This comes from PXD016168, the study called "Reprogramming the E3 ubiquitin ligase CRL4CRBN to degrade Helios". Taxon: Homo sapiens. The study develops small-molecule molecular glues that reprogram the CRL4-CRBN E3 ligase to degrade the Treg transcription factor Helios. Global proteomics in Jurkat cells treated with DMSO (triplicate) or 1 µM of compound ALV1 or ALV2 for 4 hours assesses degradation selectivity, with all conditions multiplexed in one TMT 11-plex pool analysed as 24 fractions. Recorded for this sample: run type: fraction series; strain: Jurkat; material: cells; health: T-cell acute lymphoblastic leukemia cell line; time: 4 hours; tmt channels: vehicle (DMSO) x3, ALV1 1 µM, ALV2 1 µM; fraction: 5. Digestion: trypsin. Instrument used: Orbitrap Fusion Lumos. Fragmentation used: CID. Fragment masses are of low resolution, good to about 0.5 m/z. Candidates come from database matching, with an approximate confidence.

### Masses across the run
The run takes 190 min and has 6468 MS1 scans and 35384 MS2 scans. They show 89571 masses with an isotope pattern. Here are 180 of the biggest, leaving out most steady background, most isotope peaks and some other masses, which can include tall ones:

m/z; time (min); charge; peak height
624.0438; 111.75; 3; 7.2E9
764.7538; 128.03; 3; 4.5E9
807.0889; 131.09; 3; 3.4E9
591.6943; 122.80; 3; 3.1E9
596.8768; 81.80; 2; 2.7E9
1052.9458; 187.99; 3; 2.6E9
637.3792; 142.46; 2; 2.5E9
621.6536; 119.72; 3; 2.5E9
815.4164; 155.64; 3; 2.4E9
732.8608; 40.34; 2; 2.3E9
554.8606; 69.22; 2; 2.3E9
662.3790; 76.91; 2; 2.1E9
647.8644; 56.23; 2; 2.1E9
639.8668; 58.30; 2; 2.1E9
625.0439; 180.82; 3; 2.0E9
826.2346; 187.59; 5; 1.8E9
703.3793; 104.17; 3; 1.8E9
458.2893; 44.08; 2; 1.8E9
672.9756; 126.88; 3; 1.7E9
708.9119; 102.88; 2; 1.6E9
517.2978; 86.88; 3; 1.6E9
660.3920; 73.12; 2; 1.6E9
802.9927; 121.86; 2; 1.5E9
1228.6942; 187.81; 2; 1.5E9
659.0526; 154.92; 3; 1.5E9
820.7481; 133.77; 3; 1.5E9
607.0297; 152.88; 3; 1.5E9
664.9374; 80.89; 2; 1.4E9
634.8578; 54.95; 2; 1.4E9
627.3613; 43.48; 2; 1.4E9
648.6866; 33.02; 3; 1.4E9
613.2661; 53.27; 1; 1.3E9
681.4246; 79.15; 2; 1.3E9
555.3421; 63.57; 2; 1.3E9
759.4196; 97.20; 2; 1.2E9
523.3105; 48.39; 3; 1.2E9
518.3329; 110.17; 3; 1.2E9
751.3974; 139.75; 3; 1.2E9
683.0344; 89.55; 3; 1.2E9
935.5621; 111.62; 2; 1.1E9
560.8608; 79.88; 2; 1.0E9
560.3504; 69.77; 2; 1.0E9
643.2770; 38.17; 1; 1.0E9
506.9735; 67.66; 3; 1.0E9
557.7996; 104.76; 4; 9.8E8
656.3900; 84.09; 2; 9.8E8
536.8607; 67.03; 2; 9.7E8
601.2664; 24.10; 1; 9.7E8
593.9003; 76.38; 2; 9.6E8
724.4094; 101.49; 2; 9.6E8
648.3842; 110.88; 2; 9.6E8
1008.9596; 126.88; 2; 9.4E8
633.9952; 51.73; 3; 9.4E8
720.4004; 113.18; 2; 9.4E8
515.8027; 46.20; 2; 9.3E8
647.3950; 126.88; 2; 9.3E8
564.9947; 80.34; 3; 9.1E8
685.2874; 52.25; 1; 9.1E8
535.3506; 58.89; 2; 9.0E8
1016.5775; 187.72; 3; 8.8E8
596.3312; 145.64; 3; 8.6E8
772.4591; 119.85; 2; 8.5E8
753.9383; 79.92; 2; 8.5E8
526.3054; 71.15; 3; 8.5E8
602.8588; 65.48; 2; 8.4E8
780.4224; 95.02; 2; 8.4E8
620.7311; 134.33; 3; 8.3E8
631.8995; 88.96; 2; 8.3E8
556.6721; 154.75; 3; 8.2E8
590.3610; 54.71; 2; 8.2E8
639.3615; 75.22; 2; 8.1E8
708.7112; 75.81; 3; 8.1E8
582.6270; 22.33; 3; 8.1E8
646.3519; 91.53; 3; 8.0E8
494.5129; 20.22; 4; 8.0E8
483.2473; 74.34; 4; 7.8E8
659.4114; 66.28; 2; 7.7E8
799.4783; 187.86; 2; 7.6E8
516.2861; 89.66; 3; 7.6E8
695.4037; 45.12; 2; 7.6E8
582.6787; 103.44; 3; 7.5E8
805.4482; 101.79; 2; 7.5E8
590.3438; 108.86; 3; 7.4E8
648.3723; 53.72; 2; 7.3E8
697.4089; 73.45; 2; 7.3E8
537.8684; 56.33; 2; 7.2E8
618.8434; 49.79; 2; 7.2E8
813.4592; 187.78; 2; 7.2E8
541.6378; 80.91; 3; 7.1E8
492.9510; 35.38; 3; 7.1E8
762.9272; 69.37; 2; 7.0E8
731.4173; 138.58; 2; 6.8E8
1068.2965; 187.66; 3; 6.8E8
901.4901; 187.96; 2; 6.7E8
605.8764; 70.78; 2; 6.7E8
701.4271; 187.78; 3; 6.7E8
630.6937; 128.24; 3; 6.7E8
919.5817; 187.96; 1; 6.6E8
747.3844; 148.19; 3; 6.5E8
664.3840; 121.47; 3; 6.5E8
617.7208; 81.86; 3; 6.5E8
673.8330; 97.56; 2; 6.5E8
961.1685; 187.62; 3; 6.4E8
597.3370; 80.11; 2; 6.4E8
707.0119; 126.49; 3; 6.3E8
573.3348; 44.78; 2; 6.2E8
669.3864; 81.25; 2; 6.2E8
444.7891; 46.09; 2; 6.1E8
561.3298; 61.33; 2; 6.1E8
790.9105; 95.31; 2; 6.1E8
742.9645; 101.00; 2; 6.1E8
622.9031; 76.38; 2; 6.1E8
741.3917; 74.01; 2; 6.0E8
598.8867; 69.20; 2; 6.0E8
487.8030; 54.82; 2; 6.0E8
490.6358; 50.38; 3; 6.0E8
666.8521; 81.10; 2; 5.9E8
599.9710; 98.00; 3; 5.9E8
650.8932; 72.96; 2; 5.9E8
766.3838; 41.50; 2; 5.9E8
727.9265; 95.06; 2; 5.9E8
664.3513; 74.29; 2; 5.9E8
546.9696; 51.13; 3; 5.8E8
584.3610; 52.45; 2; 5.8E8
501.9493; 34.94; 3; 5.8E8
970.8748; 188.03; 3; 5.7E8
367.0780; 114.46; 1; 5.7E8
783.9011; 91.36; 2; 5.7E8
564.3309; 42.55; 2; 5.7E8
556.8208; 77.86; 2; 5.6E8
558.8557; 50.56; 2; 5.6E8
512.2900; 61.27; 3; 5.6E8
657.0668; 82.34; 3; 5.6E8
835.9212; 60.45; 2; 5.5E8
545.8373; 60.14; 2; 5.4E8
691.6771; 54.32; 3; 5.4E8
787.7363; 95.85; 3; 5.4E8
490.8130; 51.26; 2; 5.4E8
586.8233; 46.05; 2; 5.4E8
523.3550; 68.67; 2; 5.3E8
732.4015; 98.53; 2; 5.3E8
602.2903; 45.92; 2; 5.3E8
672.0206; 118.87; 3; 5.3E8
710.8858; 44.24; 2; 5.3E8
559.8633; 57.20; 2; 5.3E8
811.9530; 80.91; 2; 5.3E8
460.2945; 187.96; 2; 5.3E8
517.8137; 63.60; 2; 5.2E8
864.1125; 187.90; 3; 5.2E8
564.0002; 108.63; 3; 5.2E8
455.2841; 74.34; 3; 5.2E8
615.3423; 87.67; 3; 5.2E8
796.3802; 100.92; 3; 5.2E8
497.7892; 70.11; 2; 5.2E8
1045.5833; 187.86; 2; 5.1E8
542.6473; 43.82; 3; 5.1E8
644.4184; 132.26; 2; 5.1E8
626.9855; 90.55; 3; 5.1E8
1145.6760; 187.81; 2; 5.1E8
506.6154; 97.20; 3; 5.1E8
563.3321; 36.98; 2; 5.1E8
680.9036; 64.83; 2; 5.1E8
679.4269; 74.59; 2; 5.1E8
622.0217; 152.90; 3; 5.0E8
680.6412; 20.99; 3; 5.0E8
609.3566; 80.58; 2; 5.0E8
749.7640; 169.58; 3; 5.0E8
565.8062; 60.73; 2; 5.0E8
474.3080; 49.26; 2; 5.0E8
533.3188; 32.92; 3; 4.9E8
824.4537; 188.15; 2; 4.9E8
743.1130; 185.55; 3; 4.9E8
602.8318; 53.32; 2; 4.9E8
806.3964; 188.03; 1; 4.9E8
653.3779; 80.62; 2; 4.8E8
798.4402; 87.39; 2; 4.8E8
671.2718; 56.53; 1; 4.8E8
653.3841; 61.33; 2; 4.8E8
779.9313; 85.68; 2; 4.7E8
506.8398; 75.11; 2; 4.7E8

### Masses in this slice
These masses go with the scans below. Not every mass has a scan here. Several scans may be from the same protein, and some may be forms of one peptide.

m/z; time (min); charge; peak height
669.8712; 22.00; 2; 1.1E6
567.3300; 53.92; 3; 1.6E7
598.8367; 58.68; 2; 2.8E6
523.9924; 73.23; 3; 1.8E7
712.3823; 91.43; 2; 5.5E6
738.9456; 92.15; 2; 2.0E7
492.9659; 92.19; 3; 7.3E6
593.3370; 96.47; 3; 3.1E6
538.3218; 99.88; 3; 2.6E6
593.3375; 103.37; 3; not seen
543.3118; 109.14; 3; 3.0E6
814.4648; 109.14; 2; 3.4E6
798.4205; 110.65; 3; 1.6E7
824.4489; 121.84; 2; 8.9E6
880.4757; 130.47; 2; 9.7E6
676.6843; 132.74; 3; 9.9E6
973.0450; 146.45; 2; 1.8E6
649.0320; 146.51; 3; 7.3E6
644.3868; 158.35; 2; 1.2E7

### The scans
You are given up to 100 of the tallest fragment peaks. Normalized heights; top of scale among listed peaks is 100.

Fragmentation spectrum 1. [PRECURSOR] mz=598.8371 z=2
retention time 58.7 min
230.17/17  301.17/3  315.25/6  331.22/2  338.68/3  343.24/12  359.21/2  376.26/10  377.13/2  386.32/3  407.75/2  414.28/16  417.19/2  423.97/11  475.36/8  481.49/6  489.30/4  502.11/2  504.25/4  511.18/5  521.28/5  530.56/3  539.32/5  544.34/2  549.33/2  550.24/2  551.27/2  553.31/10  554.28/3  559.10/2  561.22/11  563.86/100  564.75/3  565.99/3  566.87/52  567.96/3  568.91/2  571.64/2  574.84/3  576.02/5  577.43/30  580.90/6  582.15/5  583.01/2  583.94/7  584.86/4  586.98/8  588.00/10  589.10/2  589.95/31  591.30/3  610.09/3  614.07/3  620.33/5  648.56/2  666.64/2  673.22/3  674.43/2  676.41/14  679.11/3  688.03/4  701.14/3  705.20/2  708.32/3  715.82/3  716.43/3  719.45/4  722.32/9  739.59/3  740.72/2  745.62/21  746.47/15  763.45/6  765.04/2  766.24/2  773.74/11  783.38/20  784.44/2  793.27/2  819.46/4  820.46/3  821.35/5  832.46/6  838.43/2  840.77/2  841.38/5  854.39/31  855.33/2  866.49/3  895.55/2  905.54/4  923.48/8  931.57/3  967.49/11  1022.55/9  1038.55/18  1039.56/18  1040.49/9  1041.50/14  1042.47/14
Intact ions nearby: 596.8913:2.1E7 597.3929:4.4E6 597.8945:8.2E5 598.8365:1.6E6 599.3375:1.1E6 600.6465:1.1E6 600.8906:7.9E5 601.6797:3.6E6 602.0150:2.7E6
Possible sequences:
* [TMT6plex]-LAYVSC[Carbamidomethyl]VR - near certain, 99%
Explained peaks:
mz,ion
854.39,y7+
589.95,p-H2O++
577.43,b3+
783.38,y6+
414.28,b2+
676.41,b4+
343.24,b1+
1022.55,b7+
923.48,b6+
315.25,a1+
763.45,b5+
620.33,y5+
521.28,y4+
504.25,y4-NH3+
905.54,b6-H2O+
386.32,a2+
784.44,y6+ 13C
855.33,y7+ 13C
549.33,a3+

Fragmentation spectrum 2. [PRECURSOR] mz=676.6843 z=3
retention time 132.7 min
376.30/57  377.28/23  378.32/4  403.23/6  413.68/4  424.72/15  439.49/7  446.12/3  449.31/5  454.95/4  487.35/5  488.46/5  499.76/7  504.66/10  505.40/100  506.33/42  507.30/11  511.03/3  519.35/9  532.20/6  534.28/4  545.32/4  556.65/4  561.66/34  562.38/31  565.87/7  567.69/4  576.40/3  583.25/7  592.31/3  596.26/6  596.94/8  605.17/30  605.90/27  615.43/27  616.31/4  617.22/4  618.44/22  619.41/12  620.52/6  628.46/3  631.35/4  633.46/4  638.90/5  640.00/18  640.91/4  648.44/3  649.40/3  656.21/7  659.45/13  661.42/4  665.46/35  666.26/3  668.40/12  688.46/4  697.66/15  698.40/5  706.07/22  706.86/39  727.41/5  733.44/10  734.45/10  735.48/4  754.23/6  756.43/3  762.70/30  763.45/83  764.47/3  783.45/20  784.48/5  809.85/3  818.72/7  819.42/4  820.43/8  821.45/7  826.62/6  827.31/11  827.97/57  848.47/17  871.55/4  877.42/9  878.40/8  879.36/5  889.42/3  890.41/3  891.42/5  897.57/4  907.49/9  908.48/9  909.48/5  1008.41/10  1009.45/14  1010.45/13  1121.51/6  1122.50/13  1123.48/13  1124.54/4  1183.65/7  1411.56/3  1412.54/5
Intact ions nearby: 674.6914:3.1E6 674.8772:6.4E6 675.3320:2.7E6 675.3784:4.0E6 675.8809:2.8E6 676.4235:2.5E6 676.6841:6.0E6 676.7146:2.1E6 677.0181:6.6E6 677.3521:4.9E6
Possible sequences:
* [TMT6plex]-EEQFNMLSSDLEK[TMT6plex] - near certain, 99%
Explained peaks:
mz,ion
505.40,y2+
763.45,b4+
376.30,y1+
506.33,y2+ 13C
706.86,y10++
561.66,b7++
605.17,b8++
762.70,b11++
706.07,b10++
618.44,y3+
733.44,y4+
1008.41,b6+
504.66,b6++
877.42,b5+
907.49,y6+
820.43,y5+
1121.51,b7+
487.35,y2-H2O+
633.46,y9++
511.03,y7++
764.47,b4+ 13C
576.40,y8++

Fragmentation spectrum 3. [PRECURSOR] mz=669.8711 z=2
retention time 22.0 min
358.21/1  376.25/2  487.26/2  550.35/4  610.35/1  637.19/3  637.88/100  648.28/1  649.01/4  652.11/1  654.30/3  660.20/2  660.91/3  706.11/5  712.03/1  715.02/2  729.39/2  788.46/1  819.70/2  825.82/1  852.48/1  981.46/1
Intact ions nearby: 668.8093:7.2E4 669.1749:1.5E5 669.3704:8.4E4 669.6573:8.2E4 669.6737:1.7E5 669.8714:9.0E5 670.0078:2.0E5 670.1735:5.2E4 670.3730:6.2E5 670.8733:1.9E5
Possible sequences:
* [TMT6plex]-QELESM[Oxidation]K[TMT6plex] - very likely, 90%
Explained peaks:
mz,ion
660.91,p-H2O++
487.26,b2+
376.25,y1+
729.39,b4+
610.35,y3+

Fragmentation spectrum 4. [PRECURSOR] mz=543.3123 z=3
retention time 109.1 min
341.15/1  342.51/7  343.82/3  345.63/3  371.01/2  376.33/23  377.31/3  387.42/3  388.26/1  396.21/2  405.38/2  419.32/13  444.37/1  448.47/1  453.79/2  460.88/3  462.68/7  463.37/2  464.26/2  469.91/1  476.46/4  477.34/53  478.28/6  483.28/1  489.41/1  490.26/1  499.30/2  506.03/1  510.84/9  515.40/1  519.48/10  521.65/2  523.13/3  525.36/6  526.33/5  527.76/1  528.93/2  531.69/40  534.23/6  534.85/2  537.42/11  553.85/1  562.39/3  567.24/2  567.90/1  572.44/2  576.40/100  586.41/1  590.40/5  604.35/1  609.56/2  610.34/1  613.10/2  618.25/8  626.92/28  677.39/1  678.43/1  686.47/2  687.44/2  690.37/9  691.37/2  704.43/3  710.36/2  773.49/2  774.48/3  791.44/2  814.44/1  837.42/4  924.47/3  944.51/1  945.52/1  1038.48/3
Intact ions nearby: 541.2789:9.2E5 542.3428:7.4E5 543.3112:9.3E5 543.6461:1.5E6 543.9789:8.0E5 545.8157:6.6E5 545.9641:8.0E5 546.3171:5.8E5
Possible sequences:
* [TMT6plex]-AFNQFSNLTK[TMT6plex] - near certain, 99%
Explained peaks:
mz,ion
576.40,b8++
477.34,y2+
626.92,b9++
376.33,y1+
419.32,b5++
537.42,p-H2O+++
519.48,b7++
510.84,b7-H2O++
690.37,b4+
478.28,y2+ 13C
590.40,y3+
837.42,b5+
774.48,y5-NH3+
1038.48,b7+
377.31,y1+ 13C
562.39,b3+
924.47,b6+
704.43,y4+
791.44,y5+
572.44,y3-H2O+
686.47,y4-H2O+
691.37,b4+ 13C
396.21,y5++
773.49,y5-H2O+

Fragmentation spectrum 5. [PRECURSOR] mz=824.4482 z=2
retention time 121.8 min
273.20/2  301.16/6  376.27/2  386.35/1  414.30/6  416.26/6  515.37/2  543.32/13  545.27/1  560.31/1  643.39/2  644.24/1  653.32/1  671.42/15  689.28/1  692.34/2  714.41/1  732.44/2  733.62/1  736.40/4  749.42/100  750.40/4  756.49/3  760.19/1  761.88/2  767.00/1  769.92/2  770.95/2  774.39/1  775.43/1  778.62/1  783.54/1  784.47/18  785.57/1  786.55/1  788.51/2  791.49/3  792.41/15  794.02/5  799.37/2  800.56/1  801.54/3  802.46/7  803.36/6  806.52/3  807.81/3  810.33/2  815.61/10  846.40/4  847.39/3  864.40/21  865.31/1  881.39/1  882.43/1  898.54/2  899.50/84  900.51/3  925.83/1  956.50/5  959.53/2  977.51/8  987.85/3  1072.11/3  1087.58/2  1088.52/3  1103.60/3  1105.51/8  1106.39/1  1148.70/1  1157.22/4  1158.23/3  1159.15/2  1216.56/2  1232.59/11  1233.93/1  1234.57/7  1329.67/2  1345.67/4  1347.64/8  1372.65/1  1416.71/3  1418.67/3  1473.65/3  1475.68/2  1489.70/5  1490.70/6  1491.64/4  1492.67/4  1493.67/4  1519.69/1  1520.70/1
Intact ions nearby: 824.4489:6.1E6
Possible sequences:
* [TMT6plex]-TLRALDTSEQER - likely, 75%
Explained peaks:
mz,ion
749.42,y6+
899.50,b6+
864.40,y7+
784.47,b5+
671.42,b4+
543.32,y4-H2O+
815.61,p-H2O++
977.51,y8+
416.26,a2+
414.30,y3-H2O+
750.40,y6+ 13C
846.40,y7-H2O+
756.49,a5+
1473.65,b11+
900.51,b6+ 13C
643.39,a4+
865.31,y7+ 13C
785.57,b5+ 13C

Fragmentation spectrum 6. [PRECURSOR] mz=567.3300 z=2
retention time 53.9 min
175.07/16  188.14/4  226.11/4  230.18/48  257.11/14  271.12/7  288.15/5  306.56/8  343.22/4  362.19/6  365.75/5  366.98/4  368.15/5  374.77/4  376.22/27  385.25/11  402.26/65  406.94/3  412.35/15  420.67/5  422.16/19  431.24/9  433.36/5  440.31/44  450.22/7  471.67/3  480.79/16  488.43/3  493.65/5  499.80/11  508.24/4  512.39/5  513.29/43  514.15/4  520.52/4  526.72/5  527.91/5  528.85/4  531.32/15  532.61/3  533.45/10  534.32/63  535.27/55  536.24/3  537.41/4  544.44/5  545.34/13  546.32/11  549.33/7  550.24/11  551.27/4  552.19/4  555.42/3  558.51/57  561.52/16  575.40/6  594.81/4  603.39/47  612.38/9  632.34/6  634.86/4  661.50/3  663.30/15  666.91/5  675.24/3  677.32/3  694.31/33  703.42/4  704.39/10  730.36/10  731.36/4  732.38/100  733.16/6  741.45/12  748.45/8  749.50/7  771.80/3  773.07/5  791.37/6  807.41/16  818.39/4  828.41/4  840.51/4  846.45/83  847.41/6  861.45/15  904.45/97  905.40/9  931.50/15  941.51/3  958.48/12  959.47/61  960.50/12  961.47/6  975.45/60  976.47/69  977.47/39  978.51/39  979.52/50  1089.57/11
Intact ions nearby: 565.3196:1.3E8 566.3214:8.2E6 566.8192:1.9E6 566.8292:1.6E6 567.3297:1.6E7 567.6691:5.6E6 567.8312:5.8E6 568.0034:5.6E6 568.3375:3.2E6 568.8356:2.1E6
Possible sequences:
* [TMT6plex]-PLYENLR - very likely, 90%
Explained peaks:
mz,ion
732.38,b4+
846.45,b5+
402.26,y3+
959.47,b6+
558.51,p-H2O++
603.39,b3+
440.31,b2+
694.31,y5+
422.16,b2-H2O+
807.41,y6+
175.07,y1+
531.32,y4+
931.50,a6+
412.35,a2+
257.11,y4-H2O++
960.50,b6+ 13C
385.25,y3-NH3+
704.39,a4+
271.12,y2-NH3+
575.40,a3+
847.41,b5+ 13C
288.15,y2+
828.41,b5-H2O+
941.51,b6-H2O+
677.32,y5-NH3+

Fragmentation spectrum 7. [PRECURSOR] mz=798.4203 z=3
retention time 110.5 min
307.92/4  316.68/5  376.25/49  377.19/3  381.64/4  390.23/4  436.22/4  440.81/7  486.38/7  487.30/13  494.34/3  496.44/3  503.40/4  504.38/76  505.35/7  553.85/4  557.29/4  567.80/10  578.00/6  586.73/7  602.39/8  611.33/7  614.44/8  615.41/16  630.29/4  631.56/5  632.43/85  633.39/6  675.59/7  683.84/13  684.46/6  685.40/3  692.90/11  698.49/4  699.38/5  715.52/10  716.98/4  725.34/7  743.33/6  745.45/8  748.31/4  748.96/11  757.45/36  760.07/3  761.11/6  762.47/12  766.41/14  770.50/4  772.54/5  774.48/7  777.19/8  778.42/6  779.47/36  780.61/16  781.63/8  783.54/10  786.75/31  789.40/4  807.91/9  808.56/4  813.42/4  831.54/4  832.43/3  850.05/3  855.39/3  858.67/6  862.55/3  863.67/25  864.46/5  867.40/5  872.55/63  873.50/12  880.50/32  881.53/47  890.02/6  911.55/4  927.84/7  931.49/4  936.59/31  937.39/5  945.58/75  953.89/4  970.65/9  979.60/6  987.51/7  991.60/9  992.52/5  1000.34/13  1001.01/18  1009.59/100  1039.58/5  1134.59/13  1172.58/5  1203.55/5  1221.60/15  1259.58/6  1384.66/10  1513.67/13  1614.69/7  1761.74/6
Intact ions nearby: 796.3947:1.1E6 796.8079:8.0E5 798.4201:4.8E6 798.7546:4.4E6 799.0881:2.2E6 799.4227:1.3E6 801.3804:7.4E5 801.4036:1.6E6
Possible sequences:
* NLAHPVIQNFSYETFQQK[TMT6plex] - near certain, 99%
Explained peaks:
mz,ion
1009.59,y6+
632.43,y3+
504.38,y2+
945.58,b16++
872.55,b15-H2O++ or y12-H2O++
376.25,y1+
881.53,y12++ or b15++
757.45,b13++
779.47,y4+
880.50,y5+
936.59,b16-H2O++
615.41,y3-NH3+ or b6-NH3+
780.61,y4+ 13C
1221.60,b11+
1134.59,b10+
1513.67,b13+
487.30,y2-NH3+
683.84,b12-H2O++
762.47,y4-NH3+
692.90,b12++
1384.66,b12+
567.80,b10++
970.65,y14-H2O++
807.91,b14++
991.60,y6-H2O+
602.39,b11-H2O++
745.45,b7+
486.38,y2-H2O+
987.51,b9+
440.81,y5++
611.33,b11++
505.35,y2+ 13C
979.60,y14++
1259.58,y8+
633.39,y3+ 13C
1172.58,y7+
390.23,y4++
630.29,y8++
436.22,b4+
377.19,y1+ 13C
494.34,b9++
862.55,y5-H2O+

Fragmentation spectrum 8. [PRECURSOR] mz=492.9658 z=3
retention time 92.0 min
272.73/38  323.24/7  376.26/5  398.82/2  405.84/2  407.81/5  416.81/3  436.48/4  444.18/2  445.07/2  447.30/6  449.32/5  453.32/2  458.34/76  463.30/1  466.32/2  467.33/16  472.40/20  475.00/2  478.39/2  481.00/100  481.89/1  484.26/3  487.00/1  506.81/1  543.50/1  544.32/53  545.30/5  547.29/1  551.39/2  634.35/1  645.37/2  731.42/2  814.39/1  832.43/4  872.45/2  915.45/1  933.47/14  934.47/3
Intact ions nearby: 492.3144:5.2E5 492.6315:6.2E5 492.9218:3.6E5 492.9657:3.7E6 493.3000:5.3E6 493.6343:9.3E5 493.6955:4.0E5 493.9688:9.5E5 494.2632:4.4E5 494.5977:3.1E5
Possible sequences:
* [TMT6plex]-IGFPSTTPAK[TMT6plex] - near certain, 99%
Explained peaks:
mz,ion
458.34,b7-H2O++
544.32,y3+
272.73,y3++
467.33,b7++
933.47,b7+
447.30,y2+
376.26,y1+
545.30,y3+ 13C
407.81,b6-H2O++
832.43,b6+
416.81,b6++
934.47,b7+ 13C
731.42,b5+
547.29,b3+

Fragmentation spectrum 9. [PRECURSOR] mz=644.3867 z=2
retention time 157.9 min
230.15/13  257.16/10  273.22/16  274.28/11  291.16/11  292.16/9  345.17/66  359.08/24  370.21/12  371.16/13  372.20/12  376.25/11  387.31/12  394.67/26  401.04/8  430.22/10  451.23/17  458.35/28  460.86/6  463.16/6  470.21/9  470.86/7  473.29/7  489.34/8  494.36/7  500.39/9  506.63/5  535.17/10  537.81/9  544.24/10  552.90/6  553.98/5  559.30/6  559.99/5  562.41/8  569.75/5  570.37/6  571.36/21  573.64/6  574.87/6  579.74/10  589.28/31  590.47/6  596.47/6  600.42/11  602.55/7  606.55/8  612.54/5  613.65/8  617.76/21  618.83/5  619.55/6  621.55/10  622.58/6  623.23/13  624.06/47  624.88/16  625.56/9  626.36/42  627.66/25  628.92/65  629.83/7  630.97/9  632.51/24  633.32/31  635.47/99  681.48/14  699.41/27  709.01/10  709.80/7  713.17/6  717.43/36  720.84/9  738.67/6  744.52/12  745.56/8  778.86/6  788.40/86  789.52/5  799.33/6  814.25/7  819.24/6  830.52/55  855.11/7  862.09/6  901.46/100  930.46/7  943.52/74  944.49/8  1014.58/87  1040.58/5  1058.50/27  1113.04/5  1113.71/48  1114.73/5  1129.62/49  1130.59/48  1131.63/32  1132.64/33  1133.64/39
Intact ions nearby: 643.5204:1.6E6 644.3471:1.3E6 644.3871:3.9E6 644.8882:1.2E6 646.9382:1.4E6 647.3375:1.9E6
Possible sequences:
* [TMT6plex]-DIMQALLVR - near certain, 99%
Explained peaks:
mz,ion
901.46,b6+
635.47,p-H2O++
1014.58,b7+
788.40,b5+
943.52,y8+
345.17,b1+
830.52,y7+
1113.71,b8+
717.43,b4+
589.28,b3+
458.35,b2+
699.41,y6+
571.36,y5+
370.21,y3-NH3+
387.31,y3+
430.22,a2+
257.16,y2-NH3+
500.39,y4+
944.49,y8+ 13C
590.47,b3+ 13C
789.52,b5+ 13C
1114.73,b8+ 13C

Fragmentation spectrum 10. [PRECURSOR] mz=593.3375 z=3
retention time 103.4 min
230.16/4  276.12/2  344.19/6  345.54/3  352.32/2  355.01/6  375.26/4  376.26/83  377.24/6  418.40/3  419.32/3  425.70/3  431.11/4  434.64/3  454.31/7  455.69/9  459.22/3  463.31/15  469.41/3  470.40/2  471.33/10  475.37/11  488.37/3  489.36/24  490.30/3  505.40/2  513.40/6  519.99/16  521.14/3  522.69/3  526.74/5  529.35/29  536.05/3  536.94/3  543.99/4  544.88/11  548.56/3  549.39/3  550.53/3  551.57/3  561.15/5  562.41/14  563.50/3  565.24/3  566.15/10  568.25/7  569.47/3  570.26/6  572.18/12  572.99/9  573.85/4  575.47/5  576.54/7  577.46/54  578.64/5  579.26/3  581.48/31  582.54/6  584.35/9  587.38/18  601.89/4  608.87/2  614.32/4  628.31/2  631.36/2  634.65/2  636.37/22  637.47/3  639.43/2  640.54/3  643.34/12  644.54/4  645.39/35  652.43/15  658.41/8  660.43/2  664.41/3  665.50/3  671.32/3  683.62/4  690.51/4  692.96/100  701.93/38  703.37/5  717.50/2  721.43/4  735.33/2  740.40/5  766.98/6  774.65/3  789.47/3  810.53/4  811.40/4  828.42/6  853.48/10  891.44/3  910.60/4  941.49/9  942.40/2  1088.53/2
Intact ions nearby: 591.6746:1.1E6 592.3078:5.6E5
Possible sequences:
* [TMT6plex]-NPPTTIGM[Oxidation]MTLK[TMT6plex] - near certain, 99%
Explained peaks:
mz,ion
692.96,b11-H2O++
376.26,y1+
701.93,b11++
645.39,b10++
529.35,b8++
489.36,y2+
636.37,b10-H2O++
587.38,p-H2O+++
519.99,y7++
463.31,y6++
853.48,b6+
471.33,y2-H2O+
455.69,b7++
377.24,y1+ 13C
344.19,b1+
740.40,b5+
721.43,y4+
910.60,b7+
490.30,y2+ 13C
639.43,b4+

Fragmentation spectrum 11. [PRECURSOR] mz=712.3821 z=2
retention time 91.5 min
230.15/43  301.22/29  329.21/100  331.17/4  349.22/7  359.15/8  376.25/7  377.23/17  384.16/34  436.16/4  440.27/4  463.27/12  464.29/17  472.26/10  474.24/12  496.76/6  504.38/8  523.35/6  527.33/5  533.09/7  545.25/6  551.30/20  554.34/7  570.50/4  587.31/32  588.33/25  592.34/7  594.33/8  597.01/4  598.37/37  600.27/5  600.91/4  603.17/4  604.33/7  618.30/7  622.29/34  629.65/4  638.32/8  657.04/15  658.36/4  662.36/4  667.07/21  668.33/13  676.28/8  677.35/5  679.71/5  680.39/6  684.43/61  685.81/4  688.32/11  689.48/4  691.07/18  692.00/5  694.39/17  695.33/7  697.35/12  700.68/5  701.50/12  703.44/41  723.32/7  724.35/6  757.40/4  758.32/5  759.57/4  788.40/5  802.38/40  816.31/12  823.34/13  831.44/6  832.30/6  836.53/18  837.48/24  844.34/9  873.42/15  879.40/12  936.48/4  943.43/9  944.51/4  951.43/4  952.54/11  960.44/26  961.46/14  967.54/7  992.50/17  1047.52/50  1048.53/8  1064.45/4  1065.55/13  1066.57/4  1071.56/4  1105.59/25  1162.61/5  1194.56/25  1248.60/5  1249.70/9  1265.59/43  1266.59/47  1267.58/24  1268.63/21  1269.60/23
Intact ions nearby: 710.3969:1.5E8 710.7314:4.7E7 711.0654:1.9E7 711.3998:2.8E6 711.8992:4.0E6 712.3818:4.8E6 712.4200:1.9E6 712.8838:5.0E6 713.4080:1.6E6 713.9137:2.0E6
Possible sequences:
* [TMT6plex]-FSSAPC[Carbamidomethyl]LLGSR - near certain, 99%
Explained peaks:
mz,ion
1047.52,y10+
703.44,p-H2O++
802.38,y7+
622.29,b4+
301.22,y3-H2O+
960.44,y9+
1105.59,b8+
551.30,b3+
464.29,b2+
377.23,b1+
992.50,b7+
873.42,y8+
961.46,y9+ 13C
879.40,b6+
688.32,y6-NH3+
943.43,y9-NH3+
1249.70,b10+
1048.53,y10+ 13C
594.33,a4+
349.22,a1+
604.33,b4-H2O+
545.25,y5+
523.35,a3+
527.33,y5-H2O+
1162.61,b9+
689.48,y6-NH3+ 13C
944.51,y9-NH3+ 13C
436.16,a2+

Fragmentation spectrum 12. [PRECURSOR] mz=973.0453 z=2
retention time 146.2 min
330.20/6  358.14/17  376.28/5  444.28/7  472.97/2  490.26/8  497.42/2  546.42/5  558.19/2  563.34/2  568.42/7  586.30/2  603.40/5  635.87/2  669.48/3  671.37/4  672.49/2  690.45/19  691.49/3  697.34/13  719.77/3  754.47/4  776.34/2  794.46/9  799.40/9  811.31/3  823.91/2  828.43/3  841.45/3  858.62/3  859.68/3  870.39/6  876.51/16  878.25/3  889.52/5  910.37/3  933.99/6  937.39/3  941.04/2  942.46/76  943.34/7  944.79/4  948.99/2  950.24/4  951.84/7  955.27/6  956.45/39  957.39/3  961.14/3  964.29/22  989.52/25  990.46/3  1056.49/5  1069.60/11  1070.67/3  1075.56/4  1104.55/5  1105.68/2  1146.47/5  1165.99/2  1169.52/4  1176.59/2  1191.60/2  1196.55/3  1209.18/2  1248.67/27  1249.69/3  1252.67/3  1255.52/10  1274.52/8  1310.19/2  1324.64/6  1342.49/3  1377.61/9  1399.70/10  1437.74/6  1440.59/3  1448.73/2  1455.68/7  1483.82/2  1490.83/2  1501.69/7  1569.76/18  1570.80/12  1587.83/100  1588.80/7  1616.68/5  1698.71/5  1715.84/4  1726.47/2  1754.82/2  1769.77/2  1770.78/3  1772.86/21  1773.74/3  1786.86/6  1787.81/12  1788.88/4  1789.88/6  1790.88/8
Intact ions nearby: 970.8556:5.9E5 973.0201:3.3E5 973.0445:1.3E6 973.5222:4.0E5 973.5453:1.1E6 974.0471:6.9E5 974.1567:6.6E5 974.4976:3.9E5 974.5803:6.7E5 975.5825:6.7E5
Possible sequences:
* [TMT6plex]-QPLEGSDLWSLNK[TMT6plex] - near certain, 99%
Explained peaks:
mz,ion
1587.83,y12+
956.45,b7+
1248.67,y9+
989.52,y6+
964.29,p-H2O++
690.45,y4+
1569.76,b12+
358.14,b1+
876.51,y5+
697.34,b4+
1069.60,b8+
1255.52,b9+
794.46,y12++
1377.61,y10+
490.26,y2+
1588.80,y12+ 13C
1455.68,b11+
568.42,b3+
330.20,a1+
1437.74,b11-H2O+
1324.64,b10-H2O+
603.40,y3+
1104.55,y7+
376.28,y1+
754.47,b5+
1070.67,b8+ 13C
691.49,y4+ 13C
1249.69,y9+ 13C
841.45,b6+
957.39,b7+ 13C
990.46,y6+ 13C
1490.83,y11+
1105.68,y7+ 13C
1191.60,y8+
586.30,y3-NH3+

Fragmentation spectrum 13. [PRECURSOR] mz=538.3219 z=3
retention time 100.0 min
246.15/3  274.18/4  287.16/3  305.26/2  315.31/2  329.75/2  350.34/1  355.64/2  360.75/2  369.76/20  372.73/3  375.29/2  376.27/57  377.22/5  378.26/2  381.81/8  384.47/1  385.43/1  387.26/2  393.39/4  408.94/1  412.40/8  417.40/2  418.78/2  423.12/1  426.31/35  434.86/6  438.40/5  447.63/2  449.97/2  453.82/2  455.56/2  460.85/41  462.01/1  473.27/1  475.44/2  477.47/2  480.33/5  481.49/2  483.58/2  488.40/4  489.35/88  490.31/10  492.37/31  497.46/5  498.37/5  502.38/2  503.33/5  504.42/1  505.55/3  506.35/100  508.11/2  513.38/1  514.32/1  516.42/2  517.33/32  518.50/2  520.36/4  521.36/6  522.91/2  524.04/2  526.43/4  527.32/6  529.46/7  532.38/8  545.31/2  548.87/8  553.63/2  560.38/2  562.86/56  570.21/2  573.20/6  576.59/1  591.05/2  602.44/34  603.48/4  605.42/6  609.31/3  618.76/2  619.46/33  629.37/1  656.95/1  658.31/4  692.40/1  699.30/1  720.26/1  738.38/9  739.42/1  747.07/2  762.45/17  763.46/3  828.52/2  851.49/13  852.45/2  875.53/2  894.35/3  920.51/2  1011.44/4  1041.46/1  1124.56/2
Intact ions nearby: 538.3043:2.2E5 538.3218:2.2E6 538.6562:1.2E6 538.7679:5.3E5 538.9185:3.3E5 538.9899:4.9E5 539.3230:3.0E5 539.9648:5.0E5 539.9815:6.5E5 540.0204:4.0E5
Possible sequences:
* [TMT6plex]-LHEELC[Carbamidomethyl]ILK[TMT6plex] - near certain, 99%
Explained peaks:
mz,ion
506.35,b6++
489.35,y2+
376.27,y1+
562.86,b7++
426.31,b5++
602.44,y3+
619.46,b8++
369.76,b4++
762.45,y4+
851.49,b5+
490.31,y2+ 13C
738.38,b4+
381.81,y4++
377.22,y1+ 13C
480.33,b2+
438.40,y5++
603.48,y3+ 13C
1011.44,b6+
609.31,b3+
763.46,y4+ 13C
852.45,b5+ 13C
875.53,y5+
305.26,b3++
481.49,b2+ 13C
739.42,b4+ 13C

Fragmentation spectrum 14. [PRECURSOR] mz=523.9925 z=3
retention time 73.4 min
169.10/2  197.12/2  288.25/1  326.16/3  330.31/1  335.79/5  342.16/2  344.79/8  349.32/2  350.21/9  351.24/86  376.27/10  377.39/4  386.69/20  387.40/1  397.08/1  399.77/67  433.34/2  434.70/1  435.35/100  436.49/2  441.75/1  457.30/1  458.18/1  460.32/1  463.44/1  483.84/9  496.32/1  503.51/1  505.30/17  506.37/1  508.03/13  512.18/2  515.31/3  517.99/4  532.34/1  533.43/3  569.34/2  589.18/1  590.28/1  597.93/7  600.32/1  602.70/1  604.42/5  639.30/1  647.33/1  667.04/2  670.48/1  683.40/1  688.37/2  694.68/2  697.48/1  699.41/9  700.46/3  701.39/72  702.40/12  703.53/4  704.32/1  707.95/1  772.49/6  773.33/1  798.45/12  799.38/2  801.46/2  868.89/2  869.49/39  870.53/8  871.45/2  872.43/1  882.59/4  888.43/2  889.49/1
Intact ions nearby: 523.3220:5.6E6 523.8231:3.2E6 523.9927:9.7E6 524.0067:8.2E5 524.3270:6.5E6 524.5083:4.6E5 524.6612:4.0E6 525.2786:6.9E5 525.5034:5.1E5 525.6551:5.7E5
Possible sequences:
* [TMT6plex]-TPTAVVAPVEK[TMT6plex] - near certain, 99%
Explained peaks:
mz,ion
435.35,b7++
351.24,y4++
701.39,y4+
399.77,b6++
869.49,b7+
386.69,y5++
505.30,y2+
798.45,b6+
702.40,y4+ 13C
376.27,y1+
483.84,b8++
699.41,b5+
350.21,b5++
870.53,b7+ 13C
597.93,b10++
772.49,y5+
604.42,y3+
517.99,p-H2O+++
533.43,b9++
700.46,b5+ 13C
799.38,b6+ 13C
506.37,y2+ 13C
773.33,y5+ 13C

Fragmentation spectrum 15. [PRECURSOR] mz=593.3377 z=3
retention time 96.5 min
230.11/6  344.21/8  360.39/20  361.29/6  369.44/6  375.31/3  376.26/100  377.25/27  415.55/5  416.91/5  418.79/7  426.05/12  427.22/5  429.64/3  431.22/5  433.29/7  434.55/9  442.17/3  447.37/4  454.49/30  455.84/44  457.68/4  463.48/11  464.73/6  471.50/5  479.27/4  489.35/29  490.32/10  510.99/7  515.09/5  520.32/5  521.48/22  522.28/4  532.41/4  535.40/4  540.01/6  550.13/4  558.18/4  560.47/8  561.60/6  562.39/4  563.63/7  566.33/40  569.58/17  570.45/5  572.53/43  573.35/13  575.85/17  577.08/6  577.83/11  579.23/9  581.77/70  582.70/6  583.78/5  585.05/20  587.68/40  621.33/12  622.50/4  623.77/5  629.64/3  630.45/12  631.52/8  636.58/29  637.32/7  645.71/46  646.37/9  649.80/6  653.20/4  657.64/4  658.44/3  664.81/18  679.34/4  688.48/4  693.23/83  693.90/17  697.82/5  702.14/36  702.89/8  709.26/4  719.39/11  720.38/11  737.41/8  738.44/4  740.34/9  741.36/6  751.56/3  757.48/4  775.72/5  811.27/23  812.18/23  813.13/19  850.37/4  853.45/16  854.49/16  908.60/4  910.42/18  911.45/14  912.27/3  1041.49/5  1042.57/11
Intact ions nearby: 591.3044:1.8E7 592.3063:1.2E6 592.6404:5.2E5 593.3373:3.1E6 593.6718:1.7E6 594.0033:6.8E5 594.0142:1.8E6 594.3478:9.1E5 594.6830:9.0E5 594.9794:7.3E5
The same precursor as scan 10, but 7 min earlier. A modification may sit on another residue here, which would move the fragments between the two sites. Recurring here: that scan's b6+, b7+, b7++, b10++, b11++, y1+, y2+ and y6++.
Possible sequences:
* [TMT6plex]-NPPTTIGMM[Oxidation]TLK[TMT6plex] - near certain, 99%
Explained peaks:
mz,ion
376.26,y1+
645.71,b10++
455.84,b7++
587.68,p-H2O+++
702.14,b11++
489.35,y2+
636.58,b10-H2O++
377.25,y1+ 13C
521.48,b8++
910.42,b7+
853.45,b6+
621.33,b4-H2O+ or y9++
720.38,y4-NH3+
719.39,y4-H2O+
463.48,y6++
490.32,y2+ 13C
740.34,b5+
344.21,b1+
737.41,y4+
1041.49,b8+
738.44,y4+ 13C

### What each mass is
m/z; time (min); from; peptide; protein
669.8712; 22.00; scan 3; [TMT6plex]-QELESM[Oxidation]K[TMT6plex]; ERC1
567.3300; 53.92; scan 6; [TMT6plex]-PLYENLR; -
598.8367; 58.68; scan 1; [TMT6plex]-LAYVSC[Carbamidomethyl]VR; PNPLA6
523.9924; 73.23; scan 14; [TMT6plex]-TPTAVVAPVEK[TMT6plex]; CLIP1
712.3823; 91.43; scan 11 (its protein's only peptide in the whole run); [TMT6plex]-FSSAPC[Carbamidomethyl]LLGSR; TRIM35 (rests on one peptide)
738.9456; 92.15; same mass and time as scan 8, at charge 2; [TMT6plex]-IGFPSTTPAK[TMT6plex]; CLIP1
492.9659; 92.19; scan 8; [TMT6plex]-IGFPSTTPAK[TMT6plex]; CLIP1
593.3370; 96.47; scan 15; [TMT6plex]-NPPTTIGMM[Oxidation]TLK[TMT6plex]; TERF2
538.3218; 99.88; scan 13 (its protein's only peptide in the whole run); [TMT6plex]-LHEELC[Carbamidomethyl]ILK[TMT6plex]; CEP63 (rests on one peptide)
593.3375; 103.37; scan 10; [TMT6plex]-NPPTTIGM[Oxidation]MTLK[TMT6plex]; TERF2
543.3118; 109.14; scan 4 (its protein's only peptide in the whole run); [TMT6plex]-AFNQFSNLTK[TMT6plex]; ZNF92 (or a close relative) (rests on one peptide)
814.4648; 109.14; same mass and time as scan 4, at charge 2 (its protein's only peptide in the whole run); [TMT6plex]-AFNQFSNLTK[TMT6plex]; ZNF92 (or a close relative) (rests on one peptide)
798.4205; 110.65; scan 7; NLAHPVIQNFSYETFQQK[TMT6plex]; TERF2
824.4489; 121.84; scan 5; [TMT6plex]-TLRALDTSEQER (uncertain); RFWD3, if the peptide is right
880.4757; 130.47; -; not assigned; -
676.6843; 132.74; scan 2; [TMT6plex]-EEQFNMLSSDLEK[TMT6plex]; CLIP1
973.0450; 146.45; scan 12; [TMT6plex]-QPLEGSDLWSLNK[TMT6plex]; ABCC1
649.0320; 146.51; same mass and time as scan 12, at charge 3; [TMT6plex]-QPLEGSDLWSLNK[TMT6plex]; ABCC1
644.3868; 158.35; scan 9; [TMT6plex]-DIMQALLVR; TERF2

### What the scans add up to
- Scans 2, 8 and 14: 3 peptides of CAP-Gly domain-containing linker protein 1 (CLIP1, P30622). These scans cover residues 25-35, 281-290 and 885-897 of its 1438 residues.
- Scans 7, 9, 10 and 15: 3 peptides of Telomeric repeat-binding factor 2 (TERF2, Q15554). These scans cover residues 123-131, 245-262 and 320-331 of its 542 residues.